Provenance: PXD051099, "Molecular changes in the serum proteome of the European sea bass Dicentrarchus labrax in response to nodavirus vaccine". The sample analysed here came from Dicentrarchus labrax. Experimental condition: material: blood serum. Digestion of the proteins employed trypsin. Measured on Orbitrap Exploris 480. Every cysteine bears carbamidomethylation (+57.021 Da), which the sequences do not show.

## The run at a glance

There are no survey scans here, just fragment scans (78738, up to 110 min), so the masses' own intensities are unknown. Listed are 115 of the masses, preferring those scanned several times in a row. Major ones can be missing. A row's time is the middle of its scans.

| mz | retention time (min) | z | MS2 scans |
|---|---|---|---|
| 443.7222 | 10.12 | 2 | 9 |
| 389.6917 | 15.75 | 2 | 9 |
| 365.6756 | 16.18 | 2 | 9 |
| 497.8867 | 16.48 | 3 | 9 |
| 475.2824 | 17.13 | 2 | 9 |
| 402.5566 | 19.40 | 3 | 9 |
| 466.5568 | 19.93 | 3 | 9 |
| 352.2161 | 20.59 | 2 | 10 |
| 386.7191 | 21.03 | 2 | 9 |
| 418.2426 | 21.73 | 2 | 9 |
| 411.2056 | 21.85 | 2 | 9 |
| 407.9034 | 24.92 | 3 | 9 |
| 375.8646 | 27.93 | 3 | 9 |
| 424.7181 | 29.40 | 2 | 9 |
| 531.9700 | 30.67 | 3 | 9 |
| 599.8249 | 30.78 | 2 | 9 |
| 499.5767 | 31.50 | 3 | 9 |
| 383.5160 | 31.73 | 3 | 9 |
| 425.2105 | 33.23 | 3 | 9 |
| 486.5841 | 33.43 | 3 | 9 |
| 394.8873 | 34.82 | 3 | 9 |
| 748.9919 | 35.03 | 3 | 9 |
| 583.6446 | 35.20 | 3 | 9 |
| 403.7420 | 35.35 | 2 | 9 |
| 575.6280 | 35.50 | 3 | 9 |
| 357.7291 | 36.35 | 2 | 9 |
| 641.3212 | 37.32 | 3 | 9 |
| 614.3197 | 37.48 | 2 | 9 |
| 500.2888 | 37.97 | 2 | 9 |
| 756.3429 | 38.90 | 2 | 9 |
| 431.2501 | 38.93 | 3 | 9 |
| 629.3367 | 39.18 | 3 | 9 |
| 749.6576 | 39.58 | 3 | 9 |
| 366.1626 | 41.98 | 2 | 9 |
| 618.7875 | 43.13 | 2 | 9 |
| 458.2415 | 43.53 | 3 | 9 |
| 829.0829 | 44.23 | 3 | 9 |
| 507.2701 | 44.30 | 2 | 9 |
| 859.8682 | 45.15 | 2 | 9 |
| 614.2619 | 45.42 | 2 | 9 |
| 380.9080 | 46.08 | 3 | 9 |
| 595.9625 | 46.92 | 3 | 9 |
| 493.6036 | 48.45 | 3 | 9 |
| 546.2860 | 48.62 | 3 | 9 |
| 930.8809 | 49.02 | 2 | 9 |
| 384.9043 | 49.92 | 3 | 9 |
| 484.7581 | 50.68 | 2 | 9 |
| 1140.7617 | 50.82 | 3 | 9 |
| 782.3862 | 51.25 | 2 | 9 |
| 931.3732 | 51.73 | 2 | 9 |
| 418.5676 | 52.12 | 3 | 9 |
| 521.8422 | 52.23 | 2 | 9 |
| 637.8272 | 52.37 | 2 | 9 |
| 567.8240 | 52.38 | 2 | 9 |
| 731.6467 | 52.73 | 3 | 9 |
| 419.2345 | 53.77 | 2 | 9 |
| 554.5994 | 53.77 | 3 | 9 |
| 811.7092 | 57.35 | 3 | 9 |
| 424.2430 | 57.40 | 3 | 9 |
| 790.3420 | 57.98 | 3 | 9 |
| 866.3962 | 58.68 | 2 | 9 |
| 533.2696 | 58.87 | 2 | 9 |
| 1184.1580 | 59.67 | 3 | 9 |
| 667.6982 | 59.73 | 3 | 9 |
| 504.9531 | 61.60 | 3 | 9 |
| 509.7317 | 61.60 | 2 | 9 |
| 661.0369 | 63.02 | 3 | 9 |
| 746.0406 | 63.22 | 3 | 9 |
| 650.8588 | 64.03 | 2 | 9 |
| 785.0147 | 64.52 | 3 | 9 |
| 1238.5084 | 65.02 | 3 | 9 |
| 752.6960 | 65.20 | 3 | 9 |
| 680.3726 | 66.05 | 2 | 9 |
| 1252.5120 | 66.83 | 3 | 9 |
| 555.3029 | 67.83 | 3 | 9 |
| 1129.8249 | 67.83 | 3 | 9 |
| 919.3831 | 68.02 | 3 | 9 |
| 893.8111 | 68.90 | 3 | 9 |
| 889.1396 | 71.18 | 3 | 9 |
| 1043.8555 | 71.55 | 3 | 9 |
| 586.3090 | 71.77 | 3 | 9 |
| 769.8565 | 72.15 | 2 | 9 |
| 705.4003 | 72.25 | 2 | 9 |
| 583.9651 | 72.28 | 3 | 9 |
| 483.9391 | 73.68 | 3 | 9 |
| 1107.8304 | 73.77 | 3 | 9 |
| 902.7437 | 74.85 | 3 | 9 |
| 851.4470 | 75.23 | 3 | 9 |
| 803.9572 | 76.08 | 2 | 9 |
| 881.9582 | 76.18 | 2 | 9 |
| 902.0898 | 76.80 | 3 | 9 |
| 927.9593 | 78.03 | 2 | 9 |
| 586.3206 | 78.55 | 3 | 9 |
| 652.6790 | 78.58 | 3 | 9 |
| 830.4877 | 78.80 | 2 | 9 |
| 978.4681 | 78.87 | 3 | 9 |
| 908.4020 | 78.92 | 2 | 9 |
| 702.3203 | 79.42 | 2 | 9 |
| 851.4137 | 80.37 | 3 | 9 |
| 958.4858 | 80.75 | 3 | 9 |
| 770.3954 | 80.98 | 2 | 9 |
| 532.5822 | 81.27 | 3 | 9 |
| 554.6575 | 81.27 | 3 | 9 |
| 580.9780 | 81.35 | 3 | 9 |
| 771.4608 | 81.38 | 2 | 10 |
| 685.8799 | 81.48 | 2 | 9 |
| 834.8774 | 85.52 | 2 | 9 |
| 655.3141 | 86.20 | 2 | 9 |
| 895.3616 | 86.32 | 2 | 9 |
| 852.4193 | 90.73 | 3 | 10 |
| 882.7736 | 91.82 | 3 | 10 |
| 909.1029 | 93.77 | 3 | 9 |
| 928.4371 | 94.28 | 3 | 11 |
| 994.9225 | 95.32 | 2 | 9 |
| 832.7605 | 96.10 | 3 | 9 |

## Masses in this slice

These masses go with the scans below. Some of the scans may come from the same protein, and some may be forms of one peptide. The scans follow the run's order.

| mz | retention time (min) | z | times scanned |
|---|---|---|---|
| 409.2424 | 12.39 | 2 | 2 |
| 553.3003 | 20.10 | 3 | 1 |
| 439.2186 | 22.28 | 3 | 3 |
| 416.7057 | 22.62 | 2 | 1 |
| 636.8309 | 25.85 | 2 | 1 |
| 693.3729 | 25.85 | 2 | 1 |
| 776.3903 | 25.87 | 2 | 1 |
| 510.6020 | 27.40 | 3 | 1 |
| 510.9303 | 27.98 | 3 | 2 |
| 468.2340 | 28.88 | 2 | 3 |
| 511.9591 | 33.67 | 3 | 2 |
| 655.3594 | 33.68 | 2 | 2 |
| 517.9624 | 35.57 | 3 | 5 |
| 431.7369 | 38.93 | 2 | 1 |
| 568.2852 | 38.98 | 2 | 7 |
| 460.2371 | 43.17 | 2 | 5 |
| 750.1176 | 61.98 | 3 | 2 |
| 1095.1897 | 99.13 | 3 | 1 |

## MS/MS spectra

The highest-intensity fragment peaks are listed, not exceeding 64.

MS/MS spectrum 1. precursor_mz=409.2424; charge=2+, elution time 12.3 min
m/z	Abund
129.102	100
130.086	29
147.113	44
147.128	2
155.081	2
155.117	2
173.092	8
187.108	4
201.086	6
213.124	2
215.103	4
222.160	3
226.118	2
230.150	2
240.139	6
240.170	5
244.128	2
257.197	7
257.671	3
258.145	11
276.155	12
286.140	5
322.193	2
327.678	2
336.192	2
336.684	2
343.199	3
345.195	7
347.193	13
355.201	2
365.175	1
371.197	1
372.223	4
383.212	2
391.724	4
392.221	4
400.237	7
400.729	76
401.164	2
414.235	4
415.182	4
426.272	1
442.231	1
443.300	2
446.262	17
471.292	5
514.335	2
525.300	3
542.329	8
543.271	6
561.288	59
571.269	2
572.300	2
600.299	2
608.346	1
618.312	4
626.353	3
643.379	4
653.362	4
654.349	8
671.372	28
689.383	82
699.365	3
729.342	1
Peak identities: {"y1": 147.11, "y2": 276.16, "y3": 347.19, "y4": 446.26, "y5": 561.29, "y6": 689.38, "y6++": 345.20, "b2": 257.20, "b3": 372.22, "b4": 471.29, "b5": 542.33, "b6": 671.37, "b6++": 336.19, "y1-H2O": 129.10, "y1-NH3": 130.09, "y2-H2O": 258.15, "y6-NH3++": 336.68, "b2-NH3": 240.17, "b3-NH3": 355.20, "b5-NH3": 525.30, "b6-H2O": 653.36, "b6-NH3": 654.35, "b6-NH3++": 327.68, "a4": 443.30, "a5": 514.34, "a6": 643.38, "parent-H2O++": 400.24, "parent-NH3++": 400.73, "internal AE-CO": 173.09, "internal DV-CO": 187.11, "internal AE": 201.09, "internal DV": 215.10, "internal KD": 244.13, "internal DVA": 286.14, "internal KDV": 343.20, "internal KDVA": 414.24, "internal DVAE": 415.18}
Matches:
* KKDVAEK (0.99)
Source protein: Integrin beta (LOC127368572, A0A8P4G446)

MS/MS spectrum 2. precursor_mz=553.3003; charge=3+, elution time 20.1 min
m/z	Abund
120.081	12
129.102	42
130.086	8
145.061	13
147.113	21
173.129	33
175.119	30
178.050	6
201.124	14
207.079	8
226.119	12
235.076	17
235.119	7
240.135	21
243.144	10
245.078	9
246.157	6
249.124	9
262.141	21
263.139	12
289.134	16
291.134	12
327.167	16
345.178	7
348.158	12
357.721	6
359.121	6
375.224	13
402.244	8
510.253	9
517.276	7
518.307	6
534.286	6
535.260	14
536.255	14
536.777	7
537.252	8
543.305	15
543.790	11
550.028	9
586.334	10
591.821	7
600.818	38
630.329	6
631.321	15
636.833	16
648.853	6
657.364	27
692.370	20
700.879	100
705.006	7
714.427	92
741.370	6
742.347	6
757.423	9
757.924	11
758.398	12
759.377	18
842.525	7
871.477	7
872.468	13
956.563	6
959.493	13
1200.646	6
Peak identities: {"y1": 147.11, "y4": 518.31, "y6": 714.43, "y6++": 357.72, "y7": 842.53, "y8": 956.56, "y9++": 543.31, "y10": 1200.65, "y10++": 600.82, "y11++": 657.36, "y12++": 700.88, "y13++": 757.42, "b2": 145.06, "b4": 345.18, "y1-H2O": 129.10, "y1-NH3": 130.09, "y10-H2O++": 591.82, "y11-NH3++": 648.85, "y12-NH3++": 692.37, "b3-H2O": 240.14, "b4-H2O": 327.17, "internal SI-CO": 173.13, "internal SI": 201.12, "internal NK": 243.14, "internal DE": 245.08, "internal DEN": 359.12, "y13++ isotope": 757.92}
Matches:
* GSISIDENKPVTNRK (0.99)
Source protein: Integrin beta (LOC127368572, A0A8P4G446)

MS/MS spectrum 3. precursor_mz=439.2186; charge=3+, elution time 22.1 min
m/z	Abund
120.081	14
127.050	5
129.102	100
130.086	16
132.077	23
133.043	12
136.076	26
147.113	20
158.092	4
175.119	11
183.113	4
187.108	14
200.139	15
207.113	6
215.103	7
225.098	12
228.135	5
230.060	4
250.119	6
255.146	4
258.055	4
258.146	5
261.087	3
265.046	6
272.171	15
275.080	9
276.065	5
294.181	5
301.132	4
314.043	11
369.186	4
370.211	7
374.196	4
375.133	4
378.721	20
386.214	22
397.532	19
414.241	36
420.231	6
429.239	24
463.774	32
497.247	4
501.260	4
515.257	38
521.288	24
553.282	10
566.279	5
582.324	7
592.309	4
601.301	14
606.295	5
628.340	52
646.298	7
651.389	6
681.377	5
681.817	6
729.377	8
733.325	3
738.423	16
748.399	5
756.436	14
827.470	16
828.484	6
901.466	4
Peak identities: {"y1": 175.12, "y2": 272.17, "y3": 386.21, "y4": 515.26, "y5": 628.34, "y6": 756.44, "y6++": 378.72, "y7": 827.47, "y7++": 414.24, "y8++": 463.77, "y9++": 521.29, "y10++": 601.30, "b2": 275.08, "y1-NH3": 158.09, "y2-NH3": 255.15, "y3-NH3": 369.19, "y4-H2O": 497.25, "y6-H2O": 738.42, "y6-NH3++": 370.21, "b2-NH3": 258.06, "internal DV-CO": 187.11, "internal AK": 200.14, "internal DV": 215.10, "internal CD": 276.07, "internal CDV": 375.13, "imm. C(cam)": 133.04}
Matches:
* NCDVAKIENPR (0.99)
Source protein: Integrin beta (LOC127368572, A0A8P4G446)

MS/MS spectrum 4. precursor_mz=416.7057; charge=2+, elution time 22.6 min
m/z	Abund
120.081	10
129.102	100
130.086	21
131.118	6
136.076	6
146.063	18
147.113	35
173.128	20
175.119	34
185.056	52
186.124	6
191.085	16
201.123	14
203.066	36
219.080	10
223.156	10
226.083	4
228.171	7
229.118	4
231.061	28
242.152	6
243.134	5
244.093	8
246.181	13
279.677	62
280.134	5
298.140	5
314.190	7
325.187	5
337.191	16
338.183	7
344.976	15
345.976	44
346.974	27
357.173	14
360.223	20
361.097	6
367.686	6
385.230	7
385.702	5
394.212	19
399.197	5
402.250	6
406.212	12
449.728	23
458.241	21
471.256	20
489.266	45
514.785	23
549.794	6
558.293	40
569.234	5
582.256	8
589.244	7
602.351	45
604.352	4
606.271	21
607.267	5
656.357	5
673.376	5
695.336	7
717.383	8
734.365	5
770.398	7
Peak identities: {"y1": 147.11, "y2": 246.18, "y3": 360.22, "y4": 489.27, "y5": 602.35, "y6": 717.38, "b2": 231.06, "y1-H2O": 129.10, "y1-NH3": 130.09, "y2-H2O": 228.17, "y4-H2O": 471.26, "a2": 203.07}
Matches:
* DDLENVK (0.99)
Source protein: Integrin beta (LOC127368572, A0A8P4G446)

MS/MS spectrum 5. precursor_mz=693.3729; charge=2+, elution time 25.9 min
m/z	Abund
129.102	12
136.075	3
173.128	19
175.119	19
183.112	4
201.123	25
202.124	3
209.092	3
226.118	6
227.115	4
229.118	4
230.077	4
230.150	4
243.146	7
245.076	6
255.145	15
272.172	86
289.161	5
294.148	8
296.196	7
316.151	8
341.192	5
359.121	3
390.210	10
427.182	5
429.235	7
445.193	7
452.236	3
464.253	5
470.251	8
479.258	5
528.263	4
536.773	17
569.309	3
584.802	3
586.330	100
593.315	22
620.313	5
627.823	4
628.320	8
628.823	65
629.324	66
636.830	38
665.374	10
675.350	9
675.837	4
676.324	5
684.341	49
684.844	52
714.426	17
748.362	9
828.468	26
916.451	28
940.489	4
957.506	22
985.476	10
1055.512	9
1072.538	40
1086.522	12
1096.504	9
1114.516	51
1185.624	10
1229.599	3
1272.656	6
Peak identities: {"y1": 175.12, "y2": 289.16, "y3": 390.21, "y5": 586.33, "y6": 714.43, "y7": 828.47, "y8": 957.51, "y8++": 479.26, "y9": 1072.54, "y9++": 536.77, "y10": 1185.62, "y10++": 593.32, "y11": 1272.66, "y11++": 636.83, "b2": 201.12, "b4": 429.24, "y5-NH3": 569.31, "y8-NH3": 940.49, "y8-H2O++": 470.25, "y9-NH3": 1055.51, "y9-NH3++": 528.26, "y10-NH3++": 584.80, "y11-H2O++": 627.82, "y11-NH3++": 628.32, "b2-H2O": 183.11, "b3-H2O": 296.20, "a2": 173.13, "internal ID": 229.12, "internal NK": 243.15, "internal DE": 245.08, "internal SID": 316.15, "internal DEN": 359.12, "internal SIDE": 445.19}
Matches:
* ISIDENKPVTNR (0.99)
Source protein: Integrin beta (LOC127368572, A0A8P4G446)

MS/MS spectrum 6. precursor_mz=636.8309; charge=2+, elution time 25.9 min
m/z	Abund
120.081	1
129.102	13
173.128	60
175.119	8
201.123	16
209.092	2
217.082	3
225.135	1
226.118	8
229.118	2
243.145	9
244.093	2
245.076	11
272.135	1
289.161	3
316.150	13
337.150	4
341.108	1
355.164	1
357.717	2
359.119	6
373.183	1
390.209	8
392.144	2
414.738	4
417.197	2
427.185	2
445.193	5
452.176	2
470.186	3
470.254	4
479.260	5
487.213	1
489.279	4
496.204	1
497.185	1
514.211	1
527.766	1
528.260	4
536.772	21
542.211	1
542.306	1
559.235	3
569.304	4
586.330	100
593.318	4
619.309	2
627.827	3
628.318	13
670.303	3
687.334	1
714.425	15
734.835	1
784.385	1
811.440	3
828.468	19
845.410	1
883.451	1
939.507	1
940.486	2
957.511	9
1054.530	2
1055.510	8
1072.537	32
Compared with scan 5, the neutral mass is about 113.08 Da lighter. Shared peaks include that scan's y5, y6, y7, y8, y8++, y9, y9++ and y10++. Shifted by that mass: that scan's b4 to 316.15 (b3 here).
Peak identities: {"y1": 175.12, "y2": 289.16, "y3": 390.21, "y4": 489.28, "y5": 586.33, "y6": 714.43, "y6++": 357.72, "y7": 828.47, "y7++": 414.74, "y8": 957.51, "y8++": 479.26, "y9": 1072.54, "y9++": 536.77, "y10++": 593.32, "b2": 201.12, "b3": 316.15, "b4": 445.19, "b5": 559.24, "b6": 687.33, "b7": 784.39, "b8": 883.45, "y2-NH3": 272.14, "y3-NH3": 373.18, "y5-NH3": 569.30, "y7-NH3": 811.44, "y8-H2O": 939.51, "y8-NH3": 940.49, "y8-H2O++": 470.25, "y9-H2O": 1054.53, "y9-NH3": 1055.51, "y9-H2O++": 527.77, "y9-NH3++": 528.26, "b4-H2O": 427.19, "b5-NH3": 542.21, "b6-NH3": 670.30, "a2": 173.13, "a4": 417.20, "parent-H2O++": 627.83, "parent-NH3++": 628.32, "internal DE-CO": 217.08, "internal ID": 229.12, "internal NK": 243.15, "internal EN": 244.09, "internal DE": 245.08, "internal DEN-H2O": 341.11, "internal DEN": 359.12, "internal DENK": 487.21}
Matches:
* SIDENKPVTNR (0.99)
Source protein: Integrin beta (LOC127368572, A0A8P4G446)

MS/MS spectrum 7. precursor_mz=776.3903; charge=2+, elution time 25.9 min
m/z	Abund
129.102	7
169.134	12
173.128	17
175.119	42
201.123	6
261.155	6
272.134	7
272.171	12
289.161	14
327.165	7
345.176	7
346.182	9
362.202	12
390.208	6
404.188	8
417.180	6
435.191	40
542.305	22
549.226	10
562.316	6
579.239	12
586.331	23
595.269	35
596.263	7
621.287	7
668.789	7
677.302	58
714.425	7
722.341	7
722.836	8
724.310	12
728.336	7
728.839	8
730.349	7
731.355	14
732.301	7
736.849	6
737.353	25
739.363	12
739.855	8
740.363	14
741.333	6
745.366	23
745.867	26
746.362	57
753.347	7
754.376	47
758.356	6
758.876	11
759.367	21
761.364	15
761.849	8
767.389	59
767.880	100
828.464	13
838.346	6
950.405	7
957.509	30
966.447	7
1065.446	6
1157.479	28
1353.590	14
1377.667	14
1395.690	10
Compared with scan 5, this peptide measures about 166.03 Da heavier. Shared peaks include scan 5's y1, y2, y3, y5, y6, y7 and y8. Shifted by that mass: that scan's b4 to 595.27 (b6 here).
Peak identities: {"y1": 175.12, "y2": 289.16, "y3": 390.21, "y5": 586.33, "y6": 714.43, "y7": 828.46, "y8": 957.51, "b4": 345.18, "b6": 595.27, "b7": 724.31, "b8": 838.35, "b9": 966.45, "b13": 1377.67, "y2-NH3": 272.13, "y13-NH3++": 739.36, "b4-H2O": 327.17, "parent-H2O++": 767.39, "parent-NH3++": 767.88}
Matches:
* GSISIDENKPVTNR, carrying a sodium ion in place of a proton (+21.982 Da) at an undetermined site (0.90)
Source protein: Integrin beta (LOC127368572, A0A8P4G446)

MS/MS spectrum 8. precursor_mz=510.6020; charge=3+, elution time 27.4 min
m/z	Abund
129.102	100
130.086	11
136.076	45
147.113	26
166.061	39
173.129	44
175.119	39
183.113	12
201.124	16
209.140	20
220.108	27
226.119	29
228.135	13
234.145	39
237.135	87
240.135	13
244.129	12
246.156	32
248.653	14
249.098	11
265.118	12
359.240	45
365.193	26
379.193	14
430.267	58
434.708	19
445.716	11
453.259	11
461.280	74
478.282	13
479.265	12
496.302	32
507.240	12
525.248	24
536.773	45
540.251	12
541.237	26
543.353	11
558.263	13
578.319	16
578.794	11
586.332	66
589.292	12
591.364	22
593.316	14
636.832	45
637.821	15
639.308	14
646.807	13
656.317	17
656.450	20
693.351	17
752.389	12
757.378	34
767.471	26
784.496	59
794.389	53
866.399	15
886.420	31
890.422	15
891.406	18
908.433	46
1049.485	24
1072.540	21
Compared with scan 2, this peptide measures about 128.09 Da lighter. Moved by the same mass, divided by the ion's charge: scan 2's y6 to 586.33 (y5 here), y9++ to 479.27 (y8++ here), y10 to 1072.54 (y9 here), y10++ to 536.77 (y9++ here), y11++ to 593.32 (y10++ here).
Peak identities: {"y1": 175.12, "y5": 586.33, "y8++": 479.27, "y9": 1072.54, "y9++": 536.77, "y10++": 593.32, "y11++": 636.83, "b3-H2O": 240.14}
Matches:
* GSISIDENKPVTNR (0.90)
Source protein: Integrin beta (LOC127368572, A0A8P4G446)
Probable second peptide in the scan: VHQLLPVSK (2+, m/z 510.81): y1 147.11, y2 234.15, b2 237.14, b3 365.19, y4 430.27, y5 543.35, b5 591.36, y7 784.50

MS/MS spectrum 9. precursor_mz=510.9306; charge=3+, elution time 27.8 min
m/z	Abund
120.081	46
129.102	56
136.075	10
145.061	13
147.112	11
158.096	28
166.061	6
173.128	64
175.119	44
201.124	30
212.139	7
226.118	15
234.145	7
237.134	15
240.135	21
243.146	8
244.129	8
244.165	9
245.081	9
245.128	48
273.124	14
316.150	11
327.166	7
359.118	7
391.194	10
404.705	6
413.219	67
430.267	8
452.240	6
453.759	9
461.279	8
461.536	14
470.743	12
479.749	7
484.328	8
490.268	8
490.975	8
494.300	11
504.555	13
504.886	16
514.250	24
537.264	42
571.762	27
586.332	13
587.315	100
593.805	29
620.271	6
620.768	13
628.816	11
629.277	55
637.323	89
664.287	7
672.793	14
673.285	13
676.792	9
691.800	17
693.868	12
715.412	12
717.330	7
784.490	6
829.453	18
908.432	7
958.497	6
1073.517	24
Compared with scan 8, this peptide measures about 0.99 Da heavier. Shared peaks include scan 8's y1. Moved by the same mass, divided by the ion's charge: that scan's y5 to 587.32, y8++ to 479.75, y9 to 1073.52, y9++ to 537.26, y10++ to 593.81.
Peak identities: {"y1": 175.12, "y3": 391.19, "y4": 490.27, "y5": 587.32, "y6": 715.41, "y7": 829.45, "y8": 958.50, "y8++": 479.75, "y9": 1073.52, "y9++": 537.26, "y10++": 593.81, "y11++": 637.32, "y12++": 693.87, "b2": 145.06, "y2-NH3": 273.12, "y8-H2O++": 470.74, "y11-NH3++": 628.82, "b3-H2O": 240.14, "b4-H2O": 327.17, "internal SID": 316.15, "internal DEN": 359.12}
Matches:
* GSISIDENKPVTN(+0.98)R (0.98)
Source protein: Integrin beta (LOC127368572, A0A8P4G446)

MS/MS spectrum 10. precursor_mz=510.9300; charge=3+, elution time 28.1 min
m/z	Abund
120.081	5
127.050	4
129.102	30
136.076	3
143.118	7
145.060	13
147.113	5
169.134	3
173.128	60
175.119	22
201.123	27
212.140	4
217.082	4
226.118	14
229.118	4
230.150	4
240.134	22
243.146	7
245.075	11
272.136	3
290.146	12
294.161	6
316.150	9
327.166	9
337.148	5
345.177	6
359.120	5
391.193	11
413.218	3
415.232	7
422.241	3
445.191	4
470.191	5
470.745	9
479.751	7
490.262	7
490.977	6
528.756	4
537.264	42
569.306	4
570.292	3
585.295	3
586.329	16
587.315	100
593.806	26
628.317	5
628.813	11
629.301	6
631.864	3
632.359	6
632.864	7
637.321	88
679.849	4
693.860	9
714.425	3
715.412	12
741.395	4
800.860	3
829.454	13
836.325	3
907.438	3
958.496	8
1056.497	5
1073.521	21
Same precursor as scan 9 and at about the same time. The peaks in common include scan 9's y7, y8, y8++, y9, y9++, y10++, y11++ and y12++.
Peak identities: {"y1": 175.12, "y2": 290.15, "y3": 391.19, "y4": 490.26, "y5": 587.32, "y5++": 294.16, "y6": 715.41, "y7": 829.45, "y7++": 415.23, "y8": 958.50, "y8++": 479.75, "y9": 1073.52, "y9++": 537.26, "y10++": 593.81, "y11++": 637.32, "y12++": 693.86, "b2": 145.06, "b4": 345.18, "y2-H2O": 272.14, "y5-H2O": 569.31, "y5-NH3": 570.29, "y8-H2O++": 470.75, "y9-NH3": 1056.50, "y9-NH3++": 528.76, "y10-NH3++": 585.30, "y11-H2O++": 628.32, "y11-NH3++": 628.81, "b2-H2O": 127.05, "b3-H2O": 240.13, "b4-H2O": 327.17, "a3": 230.15, "internal SI-CO": 173.13, "internal SI": 201.12, "internal TN(+0.98)": 217.08, "internal ID": 229.12, "internal NK": 243.15, "internal DE": 245.08, "internal SID": 316.15, "internal DEN": 359.12, "internal SIDE": 445.19}
Matches:
* GSISIDENKPVTN(+0.98)R (0.99)
Source protein: Integrin beta (LOC127368572, A0A8P4G446)

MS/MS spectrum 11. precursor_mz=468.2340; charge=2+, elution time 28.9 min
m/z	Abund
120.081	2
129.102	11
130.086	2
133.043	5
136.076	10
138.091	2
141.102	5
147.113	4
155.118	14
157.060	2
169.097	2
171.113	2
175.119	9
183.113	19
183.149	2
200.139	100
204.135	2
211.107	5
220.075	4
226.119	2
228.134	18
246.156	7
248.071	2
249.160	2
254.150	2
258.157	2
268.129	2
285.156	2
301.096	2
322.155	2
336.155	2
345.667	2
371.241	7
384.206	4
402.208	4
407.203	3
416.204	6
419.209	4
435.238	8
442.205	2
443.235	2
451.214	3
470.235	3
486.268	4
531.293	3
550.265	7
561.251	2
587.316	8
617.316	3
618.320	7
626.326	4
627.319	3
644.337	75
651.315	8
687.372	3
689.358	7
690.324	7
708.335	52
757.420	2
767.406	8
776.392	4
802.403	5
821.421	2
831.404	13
Peak identities: {"y1": 175.12, "y2": 322.16, "y3": 435.24, "y4": 550.27, "y5": 651.32, "y6": 708.34, "y7": 821.42, "b2": 228.13, "b3": 285.16, "y2-CH4SO": 258.16, "y3-CH4SO": 371.24, "y4-CH4SO": 486.27, "y5-CH4SO": 587.32, "y6-CH4SO": 644.34, "y6-H2O": 690.32, "y6-H2O++": 345.67, "y7-CH4SO": 757.42, "y7-H2O++": 402.21, "b2-NH3": 211.11, "b3-NH3": 268.13, "a2": 200.14, "internal LG": 171.11}
Matches:
* NLGTDLM(+15.99)R (0.99)
Source protein: Integrin beta (LOC127368572, A0A8P4G446)

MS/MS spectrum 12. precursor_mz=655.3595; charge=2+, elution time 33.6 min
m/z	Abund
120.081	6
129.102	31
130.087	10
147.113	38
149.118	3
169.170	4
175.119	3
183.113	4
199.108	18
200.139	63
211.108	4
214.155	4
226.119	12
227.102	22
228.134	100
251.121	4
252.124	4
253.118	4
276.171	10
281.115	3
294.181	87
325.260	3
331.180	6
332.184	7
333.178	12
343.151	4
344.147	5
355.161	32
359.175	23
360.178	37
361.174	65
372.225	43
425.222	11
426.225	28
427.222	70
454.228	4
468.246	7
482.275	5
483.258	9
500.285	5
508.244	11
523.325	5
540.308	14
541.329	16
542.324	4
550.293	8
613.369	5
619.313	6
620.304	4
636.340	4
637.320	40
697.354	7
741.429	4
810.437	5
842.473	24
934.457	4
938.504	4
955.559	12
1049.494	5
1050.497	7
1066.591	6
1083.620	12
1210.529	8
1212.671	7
Peak identities: {"y1": 147.11, "y3": 372.23, "y4": 500.29, "y5": 613.37, "y6": 741.43, "y7": 842.47, "y8": 955.56, "y9": 1083.62, "y10": 1212.67, "b2": 227.10, "b3": 355.16, "b4": 468.25, "b6": 697.35, "b7": 810.44, "b8": 938.50, "y1-H2O": 129.10, "y1-NH3": 130.09, "y4-H2O": 482.28, "y4-NH3": 483.26, "y9-NH3": 1066.59, "a2": 199.11}
Matches:
* PEQITQIQPQK (0.99)
Source protein: Integrin beta (LOC127368572, A0A8P4G446)

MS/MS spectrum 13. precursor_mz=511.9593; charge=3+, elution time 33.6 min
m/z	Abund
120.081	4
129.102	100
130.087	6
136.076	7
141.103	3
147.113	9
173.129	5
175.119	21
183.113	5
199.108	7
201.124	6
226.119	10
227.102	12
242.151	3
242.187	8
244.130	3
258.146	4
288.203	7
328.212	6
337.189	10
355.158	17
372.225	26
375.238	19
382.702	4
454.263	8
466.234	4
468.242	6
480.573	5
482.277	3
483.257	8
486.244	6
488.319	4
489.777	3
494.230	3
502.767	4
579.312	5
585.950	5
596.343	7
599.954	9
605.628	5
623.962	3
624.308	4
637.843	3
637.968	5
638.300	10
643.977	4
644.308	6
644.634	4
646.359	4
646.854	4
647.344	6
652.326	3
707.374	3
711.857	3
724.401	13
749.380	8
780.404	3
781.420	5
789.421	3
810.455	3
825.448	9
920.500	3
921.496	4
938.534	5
Peak identities: {"y1": 147.11, "y3": 372.23, "y6": 724.40, "y7": 825.45, "y8": 938.53, "y11++": 646.85, "b2": 242.19, "b5": 596.34, "y1-H2O": 129.10, "y1-NH3": 130.09, "y2-NH3": 258.15, "y4-H2O": 482.28, "y4-NH3": 483.26, "y6-NH3": 707.37, "y11-H2O++": 637.84, "b5-NH3": 579.31}
Matches:
* LKPEQITQ(-17.03)IQPQK (0.45)
* LKPEQITQIQ(-17.03)PQK (0.30)
Localization is not certain.
Source protein: Integrin beta (LOC127368572, A0A8P4G446), if the peptide is right

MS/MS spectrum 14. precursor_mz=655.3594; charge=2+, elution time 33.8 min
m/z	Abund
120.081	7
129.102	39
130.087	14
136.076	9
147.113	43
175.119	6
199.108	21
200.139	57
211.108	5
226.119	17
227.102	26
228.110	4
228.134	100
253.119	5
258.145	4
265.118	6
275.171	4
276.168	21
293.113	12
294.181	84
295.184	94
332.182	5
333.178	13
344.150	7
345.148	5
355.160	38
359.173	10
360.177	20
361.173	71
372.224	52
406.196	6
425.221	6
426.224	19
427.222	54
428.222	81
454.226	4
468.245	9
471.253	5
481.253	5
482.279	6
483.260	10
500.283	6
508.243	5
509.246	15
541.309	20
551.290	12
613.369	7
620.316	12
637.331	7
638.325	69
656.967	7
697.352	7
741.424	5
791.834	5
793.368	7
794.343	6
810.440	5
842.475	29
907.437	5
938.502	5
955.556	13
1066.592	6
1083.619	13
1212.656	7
Same precursor as scan 12 and at about the same time. Shared peaks include that scan's y3, y4, y5, y6, y7, y8, y9 and y10.
Peak identities: {"y1": 147.11, "y2": 275.17, "y3": 372.22, "y4": 500.28, "y5": 613.37, "y6": 741.42, "y7": 842.48, "y8": 955.56, "y9": 1083.62, "y10": 1212.66, "b2": 227.10, "b3": 355.16, "b4": 468.25, "b6": 697.35, "b7": 810.44, "b8": 938.50, "y1-H2O": 129.10, "y1-NH3": 130.09, "y2-NH3": 258.15, "y4-NH3": 483.26, "y9-NH3": 1066.59, "a2": 199.11, "internal QITQ": 471.25}
Matches:
* PEQITQIQPQK (0.99)
Source protein: Integrin beta (LOC127368572, A0A8P4G446)

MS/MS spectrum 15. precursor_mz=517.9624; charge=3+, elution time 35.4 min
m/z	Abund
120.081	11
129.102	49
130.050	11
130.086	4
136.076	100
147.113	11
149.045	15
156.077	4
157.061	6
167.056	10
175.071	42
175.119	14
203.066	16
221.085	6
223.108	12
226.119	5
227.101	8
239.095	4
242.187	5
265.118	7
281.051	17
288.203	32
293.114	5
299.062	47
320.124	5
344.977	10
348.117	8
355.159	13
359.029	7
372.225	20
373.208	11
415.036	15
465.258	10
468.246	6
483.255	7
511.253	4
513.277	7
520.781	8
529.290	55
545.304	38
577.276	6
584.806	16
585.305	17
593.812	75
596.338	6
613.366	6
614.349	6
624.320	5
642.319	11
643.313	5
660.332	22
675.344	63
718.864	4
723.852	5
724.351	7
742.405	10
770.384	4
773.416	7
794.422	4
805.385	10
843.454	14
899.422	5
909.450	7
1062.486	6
Relative to scan 12, the neutral mass is about 242.16 Da heavier. The peaks in common include scan 12's y1, y3 and y5.
Peak identities: {"y1": 147.11, "y3": 372.23, "y5": 613.37, "y6": 742.41, "y7": 843.45, "b2": 242.19, "b5": 596.34, "y1-H2O": 129.10, "y1-NH3": 130.09, "y4-NH3": 483.26}
Matches:
* LKPEQITQ(+0.98)IQPQK (0.55)
* LKPEQITQIQ(+0.98)PQK (0.25)
* LKPEQITQIQPQ(+0.98)K (0.05)
Localization is not certain.
Source protein: Integrin beta (LOC127368572, A0A8P4G446)

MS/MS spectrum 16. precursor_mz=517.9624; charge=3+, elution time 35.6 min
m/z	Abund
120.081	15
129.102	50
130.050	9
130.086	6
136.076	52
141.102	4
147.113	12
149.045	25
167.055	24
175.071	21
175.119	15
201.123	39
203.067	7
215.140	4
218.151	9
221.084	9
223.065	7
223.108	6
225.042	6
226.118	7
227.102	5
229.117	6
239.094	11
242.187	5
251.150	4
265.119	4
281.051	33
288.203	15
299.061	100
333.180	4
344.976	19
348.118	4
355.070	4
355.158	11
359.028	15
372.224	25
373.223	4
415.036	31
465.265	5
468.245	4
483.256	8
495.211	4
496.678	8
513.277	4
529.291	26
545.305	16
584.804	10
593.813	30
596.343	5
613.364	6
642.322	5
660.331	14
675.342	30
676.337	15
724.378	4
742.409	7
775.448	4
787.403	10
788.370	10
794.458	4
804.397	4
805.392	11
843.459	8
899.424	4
Relative to scan 12, this peptide measures about 242.16 Da heavier. Shared peaks include scan 12's y1, y3 and y5.
Peak identities: {"y1": 147.11, "y3": 372.22, "y5": 613.36, "y6": 742.41, "y7": 843.46, "b2": 242.19, "b5": 596.34, "y1-H2O": 129.10, "y1-NH3": 130.09, "y4-NH3": 483.26}
Matches:
* LKPEQITQ(+0.98)IQPQK (0.85)
Source protein: Integrin beta (LOC127368572, A0A8P4G446)

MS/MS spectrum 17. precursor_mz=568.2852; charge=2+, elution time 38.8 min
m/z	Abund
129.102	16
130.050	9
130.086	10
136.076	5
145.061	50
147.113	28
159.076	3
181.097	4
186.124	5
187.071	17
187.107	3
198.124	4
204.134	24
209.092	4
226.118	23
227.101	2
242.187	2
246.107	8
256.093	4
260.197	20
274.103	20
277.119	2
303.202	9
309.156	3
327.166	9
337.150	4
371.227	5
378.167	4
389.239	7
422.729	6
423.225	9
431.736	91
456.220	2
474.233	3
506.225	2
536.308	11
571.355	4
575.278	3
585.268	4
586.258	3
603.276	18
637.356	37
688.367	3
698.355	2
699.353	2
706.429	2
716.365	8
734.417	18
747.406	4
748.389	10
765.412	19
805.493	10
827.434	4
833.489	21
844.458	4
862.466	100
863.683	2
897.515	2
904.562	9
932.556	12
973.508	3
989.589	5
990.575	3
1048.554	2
Peak identities: {"y1": 147.11, "y2": 260.20, "y3": 389.24, "y4": 536.31, "y5": 637.36, "y6": 765.41, "y7": 862.47, "y7++": 431.74, "b2": 145.06, "b3": 274.10, "y1-H2O": 129.10, "y1-NH3": 130.09, "y2-H2O": 242.19, "y3-H2O": 371.23, "y6-H2O": 747.41, "y6-NH3": 748.39, "y7-H2O": 844.46, "y7-H2O++": 422.73, "y7-NH3++": 423.23, "b3-H2O": 256.09, "a3": 246.11, "internal GE-CO": 159.08, "internal GE": 187.07, "internal PQ-CO": 198.12, "internal EP-H2O": 209.09, "internal PQ": 226.12, "internal EP": 227.10, "internal FE": 277.12, "internal PQT-H2O": 309.16, "internal PQT": 327.17, "internal TFE": 378.17, "internal PQTF": 474.23, "internal QTFE": 506.23, "internal PQTFE": 603.28, "internal PQTFEL": 716.37}
Matches:
* SGEPQTFELK (0.99)
Source protein: Integrin beta (LOC127368572, A0A8P4G446)
Probable second peptide in the scan: RITISYVVGK (2+, m/z 568.34): y2 204.13, y3 303.20, b5 571.36, b6 734.42, b7 833.49, b8 932.56

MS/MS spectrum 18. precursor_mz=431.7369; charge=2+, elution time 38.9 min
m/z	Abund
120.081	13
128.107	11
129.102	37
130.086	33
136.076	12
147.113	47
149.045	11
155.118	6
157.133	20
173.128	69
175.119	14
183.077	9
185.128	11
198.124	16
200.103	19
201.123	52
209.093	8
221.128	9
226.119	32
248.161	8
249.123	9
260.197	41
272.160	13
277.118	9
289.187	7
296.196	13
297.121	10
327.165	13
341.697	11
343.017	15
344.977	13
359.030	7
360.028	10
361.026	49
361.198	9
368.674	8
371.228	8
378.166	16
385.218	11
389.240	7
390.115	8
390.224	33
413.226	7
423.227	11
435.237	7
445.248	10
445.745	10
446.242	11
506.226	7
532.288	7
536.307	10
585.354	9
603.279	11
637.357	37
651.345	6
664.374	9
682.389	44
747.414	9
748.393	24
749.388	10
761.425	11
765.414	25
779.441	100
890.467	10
Relative to scan 17, this peptide measures about 273.10 Da lighter. Shared peaks include that scan's y1, y2, y3, y4, y5 and y6.
Peak identities: {"y1": 147.11, "y2": 260.20, "y3": 389.24, "y4": 536.31, "y5": 637.36, "y6": 765.41, "b2": 226.12, "b3": 327.17, "b5": 603.28, "y1-H2O": 129.10, "y1-NH3": 130.09, "y3-H2O": 371.23, "y6-NH3": 748.39, "b2-NH3": 209.09, "a2": 198.12, "parent-NH3++": 423.23, "internal TFE": 378.17, "internal QTFE": 506.23, "imm. F": 120.08}
Matches:
* PQTFELK (0.99)
Source protein: Integrin beta (LOC127368572, A0A8P4G446)

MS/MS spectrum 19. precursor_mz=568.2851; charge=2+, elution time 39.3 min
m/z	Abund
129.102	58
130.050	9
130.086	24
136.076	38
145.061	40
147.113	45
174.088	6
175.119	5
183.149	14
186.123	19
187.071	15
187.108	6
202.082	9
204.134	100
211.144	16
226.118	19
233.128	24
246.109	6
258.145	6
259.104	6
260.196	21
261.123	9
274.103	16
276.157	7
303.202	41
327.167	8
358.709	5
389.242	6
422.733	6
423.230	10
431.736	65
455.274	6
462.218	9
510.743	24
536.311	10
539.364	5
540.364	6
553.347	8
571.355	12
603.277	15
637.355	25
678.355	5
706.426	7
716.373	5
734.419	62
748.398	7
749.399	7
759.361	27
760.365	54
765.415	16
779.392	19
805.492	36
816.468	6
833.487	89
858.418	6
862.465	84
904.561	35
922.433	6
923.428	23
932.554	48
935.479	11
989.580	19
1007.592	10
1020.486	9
Same precursor as scan 17. Recurring here: that scan's y1, y2, y3, y4, y5, y6, y7 and y7++.
Peak identities: {"y1": 147.11, "y2": 260.20, "y3": 389.24, "y4": 536.31, "y5": 637.36, "y6": 765.42, "y7": 862.47, "y7++": 431.74, "b2": 145.06, "b3": 274.10, "y1-H2O": 129.10, "y1-NH3": 130.09, "y7-H2O++": 422.73, "a3": 246.11, "internal PQT": 327.17, "internal PQTFE": 603.28}
Matches:
* SGEPQTFELK (0.99)
Source protein: Integrin beta (LOC127368572, A0A8P4G446)
Probable second peptide in the scan: RITISYVVGK (2+, m/z 568.35): y2 204.13, y3 303.20, b5 571.36, b6 734.42, b7 833.49, b8 932.55, b9 989.58

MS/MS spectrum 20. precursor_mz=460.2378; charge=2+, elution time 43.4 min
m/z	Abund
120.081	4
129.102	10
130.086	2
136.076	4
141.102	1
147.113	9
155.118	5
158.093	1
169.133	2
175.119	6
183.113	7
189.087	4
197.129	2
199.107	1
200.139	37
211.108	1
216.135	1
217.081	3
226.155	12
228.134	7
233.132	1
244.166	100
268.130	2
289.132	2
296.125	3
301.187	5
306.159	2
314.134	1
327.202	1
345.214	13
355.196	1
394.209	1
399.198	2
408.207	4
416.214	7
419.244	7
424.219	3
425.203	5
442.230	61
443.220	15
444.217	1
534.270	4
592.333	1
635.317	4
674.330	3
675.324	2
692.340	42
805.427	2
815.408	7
Relative to scan 11, this peptide measures about 15.99 Da lighter. The peaks in common include scan 11's b2 and y1. Shifted by that mass: that scan's y2 to 306.16, y3 to 419.24, y4 to 534.27, y5 to 635.32, y6 to 692.34.
Peak identities: {"y1": 175.12, "y2": 306.16, "y3": 419.24, "y4": 534.27, "y5": 635.32, "y6": 692.34, "y7": 805.43, "b2": 228.13, "y1-NH3": 158.09, "y2-NH3": 289.13, "y6-H2O": 674.33, "y7-H2O++": 394.21, "b2-NH3": 211.11, "b3-NH3": 268.13, "a2": 200.14}
Matches:
* NLGTDLMR (0.99)
Source protein: Integrin beta (LOC127368572, A0A8P4G446)

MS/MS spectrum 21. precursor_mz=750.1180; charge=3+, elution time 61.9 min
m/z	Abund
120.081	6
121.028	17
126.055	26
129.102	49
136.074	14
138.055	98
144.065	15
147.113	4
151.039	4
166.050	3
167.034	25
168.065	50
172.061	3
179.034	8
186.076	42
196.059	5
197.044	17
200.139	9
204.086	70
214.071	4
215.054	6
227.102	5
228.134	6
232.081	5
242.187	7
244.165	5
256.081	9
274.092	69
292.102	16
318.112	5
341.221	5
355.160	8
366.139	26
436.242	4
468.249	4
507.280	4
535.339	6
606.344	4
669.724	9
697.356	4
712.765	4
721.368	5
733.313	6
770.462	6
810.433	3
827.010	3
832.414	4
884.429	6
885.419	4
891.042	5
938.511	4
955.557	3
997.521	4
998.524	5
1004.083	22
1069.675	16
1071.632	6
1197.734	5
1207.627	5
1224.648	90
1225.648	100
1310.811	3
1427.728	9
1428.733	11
Peak identities: {"y9": 1069.68, "y9++": 535.34, "y10": 1197.73, "y11": 1310.81, "y13++": 770.46, "y14++": 827.01, "y15++": 891.04, "y16++": 955.56, "y17++": 1004.08, "y17+++": 669.72, "b2": 242.19}
Matches:
* LKPEQITQIQPQKLTLTLR (0.90)
Source protein: Integrin beta (LOC127368572, A0A8P4G446)

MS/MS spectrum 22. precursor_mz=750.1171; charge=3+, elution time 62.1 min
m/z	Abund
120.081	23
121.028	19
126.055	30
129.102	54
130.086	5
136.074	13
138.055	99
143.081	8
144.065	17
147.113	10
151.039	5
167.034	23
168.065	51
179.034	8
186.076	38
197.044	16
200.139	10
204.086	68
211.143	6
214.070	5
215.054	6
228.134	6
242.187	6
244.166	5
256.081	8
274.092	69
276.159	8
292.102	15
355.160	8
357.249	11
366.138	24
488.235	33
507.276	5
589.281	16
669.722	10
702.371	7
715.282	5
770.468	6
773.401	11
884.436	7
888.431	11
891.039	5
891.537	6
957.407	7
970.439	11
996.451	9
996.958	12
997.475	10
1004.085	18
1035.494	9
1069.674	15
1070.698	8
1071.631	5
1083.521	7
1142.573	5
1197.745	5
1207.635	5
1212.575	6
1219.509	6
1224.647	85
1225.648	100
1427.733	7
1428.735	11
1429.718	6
Same precursor as scan 21 and at about the same time. Shared peaks include scan 21's b2, y9, y10, y13++, y15++, y17++ and y17+++.
Peak identities: {"y9": 1069.67, "y10": 1197.75, "y13++": 770.47, "y15++": 891.04, "y17++": 1004.09, "y17+++": 669.72, "b2": 242.19, "y15++ isotope": 891.54}
Matches:
* LKPEQITQIQPQKLTLTLR (0.90)
Source protein: Integrin beta (LOC127368572, A0A8P4G446)

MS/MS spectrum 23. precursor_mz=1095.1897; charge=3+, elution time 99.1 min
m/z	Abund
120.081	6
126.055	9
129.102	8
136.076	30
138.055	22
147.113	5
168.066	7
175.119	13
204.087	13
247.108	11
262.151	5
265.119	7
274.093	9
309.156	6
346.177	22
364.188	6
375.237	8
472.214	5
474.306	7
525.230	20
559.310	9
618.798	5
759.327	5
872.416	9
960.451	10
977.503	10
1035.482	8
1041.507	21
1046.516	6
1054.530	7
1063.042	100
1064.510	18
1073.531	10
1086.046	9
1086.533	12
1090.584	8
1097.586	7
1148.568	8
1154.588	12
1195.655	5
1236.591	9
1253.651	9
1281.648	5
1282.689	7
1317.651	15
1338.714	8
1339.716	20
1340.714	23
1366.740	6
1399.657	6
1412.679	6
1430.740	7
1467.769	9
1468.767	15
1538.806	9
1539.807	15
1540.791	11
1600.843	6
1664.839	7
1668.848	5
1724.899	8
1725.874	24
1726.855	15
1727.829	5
Peak identities: {"y1": 147.11, "y12": 1412.68, "b4": 472.21, "b8": 960.45, "b9": 1073.53, "b10": 1236.59, "b10++": 618.80, "b11": 1399.66, "y1-H2O": 129.10, "imm. F": 120.08, "imm. Y": 136.08}
Matches:
* RAEDYPIDLYYLMDLSFSMKDDLENVK (0.90)
Source protein: Integrin beta (LOC127368572, A0A8P4G446)

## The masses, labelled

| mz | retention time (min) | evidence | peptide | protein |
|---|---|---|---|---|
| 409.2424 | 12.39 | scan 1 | KKDVAEK | Integrin beta (A0A8P4G446) |
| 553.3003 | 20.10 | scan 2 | GSISIDENKPVTNRK | Integrin beta (A0A8P4G446) |
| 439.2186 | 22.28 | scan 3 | NCDVAKIENPR | Integrin beta (A0A8P4G446) |
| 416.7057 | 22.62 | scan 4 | DDLENVK | Integrin beta (A0A8P4G446) |
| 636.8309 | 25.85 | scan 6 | SIDENKPVTNR | Integrin beta (A0A8P4G446) |
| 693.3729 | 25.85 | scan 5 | ISIDENKPVTNR | Integrin beta (A0A8P4G446) |
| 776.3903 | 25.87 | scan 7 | GSISIDENKPVTNR + a sodium ion in place of a proton (+21.982 Da) (site open) | Integrin beta (A0A8P4G446) |
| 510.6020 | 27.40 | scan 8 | GSISIDENKPVTNR | Integrin beta (A0A8P4G446) |
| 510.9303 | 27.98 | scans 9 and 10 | GSISIDENKPVTN(+0.98)R | Integrin beta (A0A8P4G446) |
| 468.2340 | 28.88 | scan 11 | NLGTDLM(+15.99)R | Integrin beta (A0A8P4G446) |
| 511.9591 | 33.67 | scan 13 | LKPEQITQ(-17.03)IQPQK (only a guess) | Integrin beta (A0A8P4G446), if the peptide is right |
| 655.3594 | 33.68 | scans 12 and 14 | PEQITQIQPQK | Integrin beta (A0A8P4G446) |
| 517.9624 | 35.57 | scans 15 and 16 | LKPEQITQ(+0.98)IQPQK | Integrin beta (A0A8P4G446) |
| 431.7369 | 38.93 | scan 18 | PQTFELK | Integrin beta (A0A8P4G446) |
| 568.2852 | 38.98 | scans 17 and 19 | SGEPQTFELK | Integrin beta (A0A8P4G446) |
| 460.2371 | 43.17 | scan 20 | NLGTDLMR | Integrin beta (A0A8P4G446) |
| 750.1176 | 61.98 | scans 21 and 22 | LKPEQITQIQPQKLTLTLR | Integrin beta (A0A8P4G446) |
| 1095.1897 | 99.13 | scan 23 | RAEDYPIDLYYLMDLSFSMKDDLENVK | Integrin beta (A0A8P4G446) |

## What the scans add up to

- Scans 1, 2, 3, 4, 5, 6, 7, 8, 9, 10, 11, 12, 14, 15, 16, 17, 18, 19, 20, 21, 22 and 23: 14 peptides of Integrin beta (LOC127368572, A0A8P4G446). These scans cover residues 97-157 and 160-194 of its 755 residues. Scan 13 may belong here too.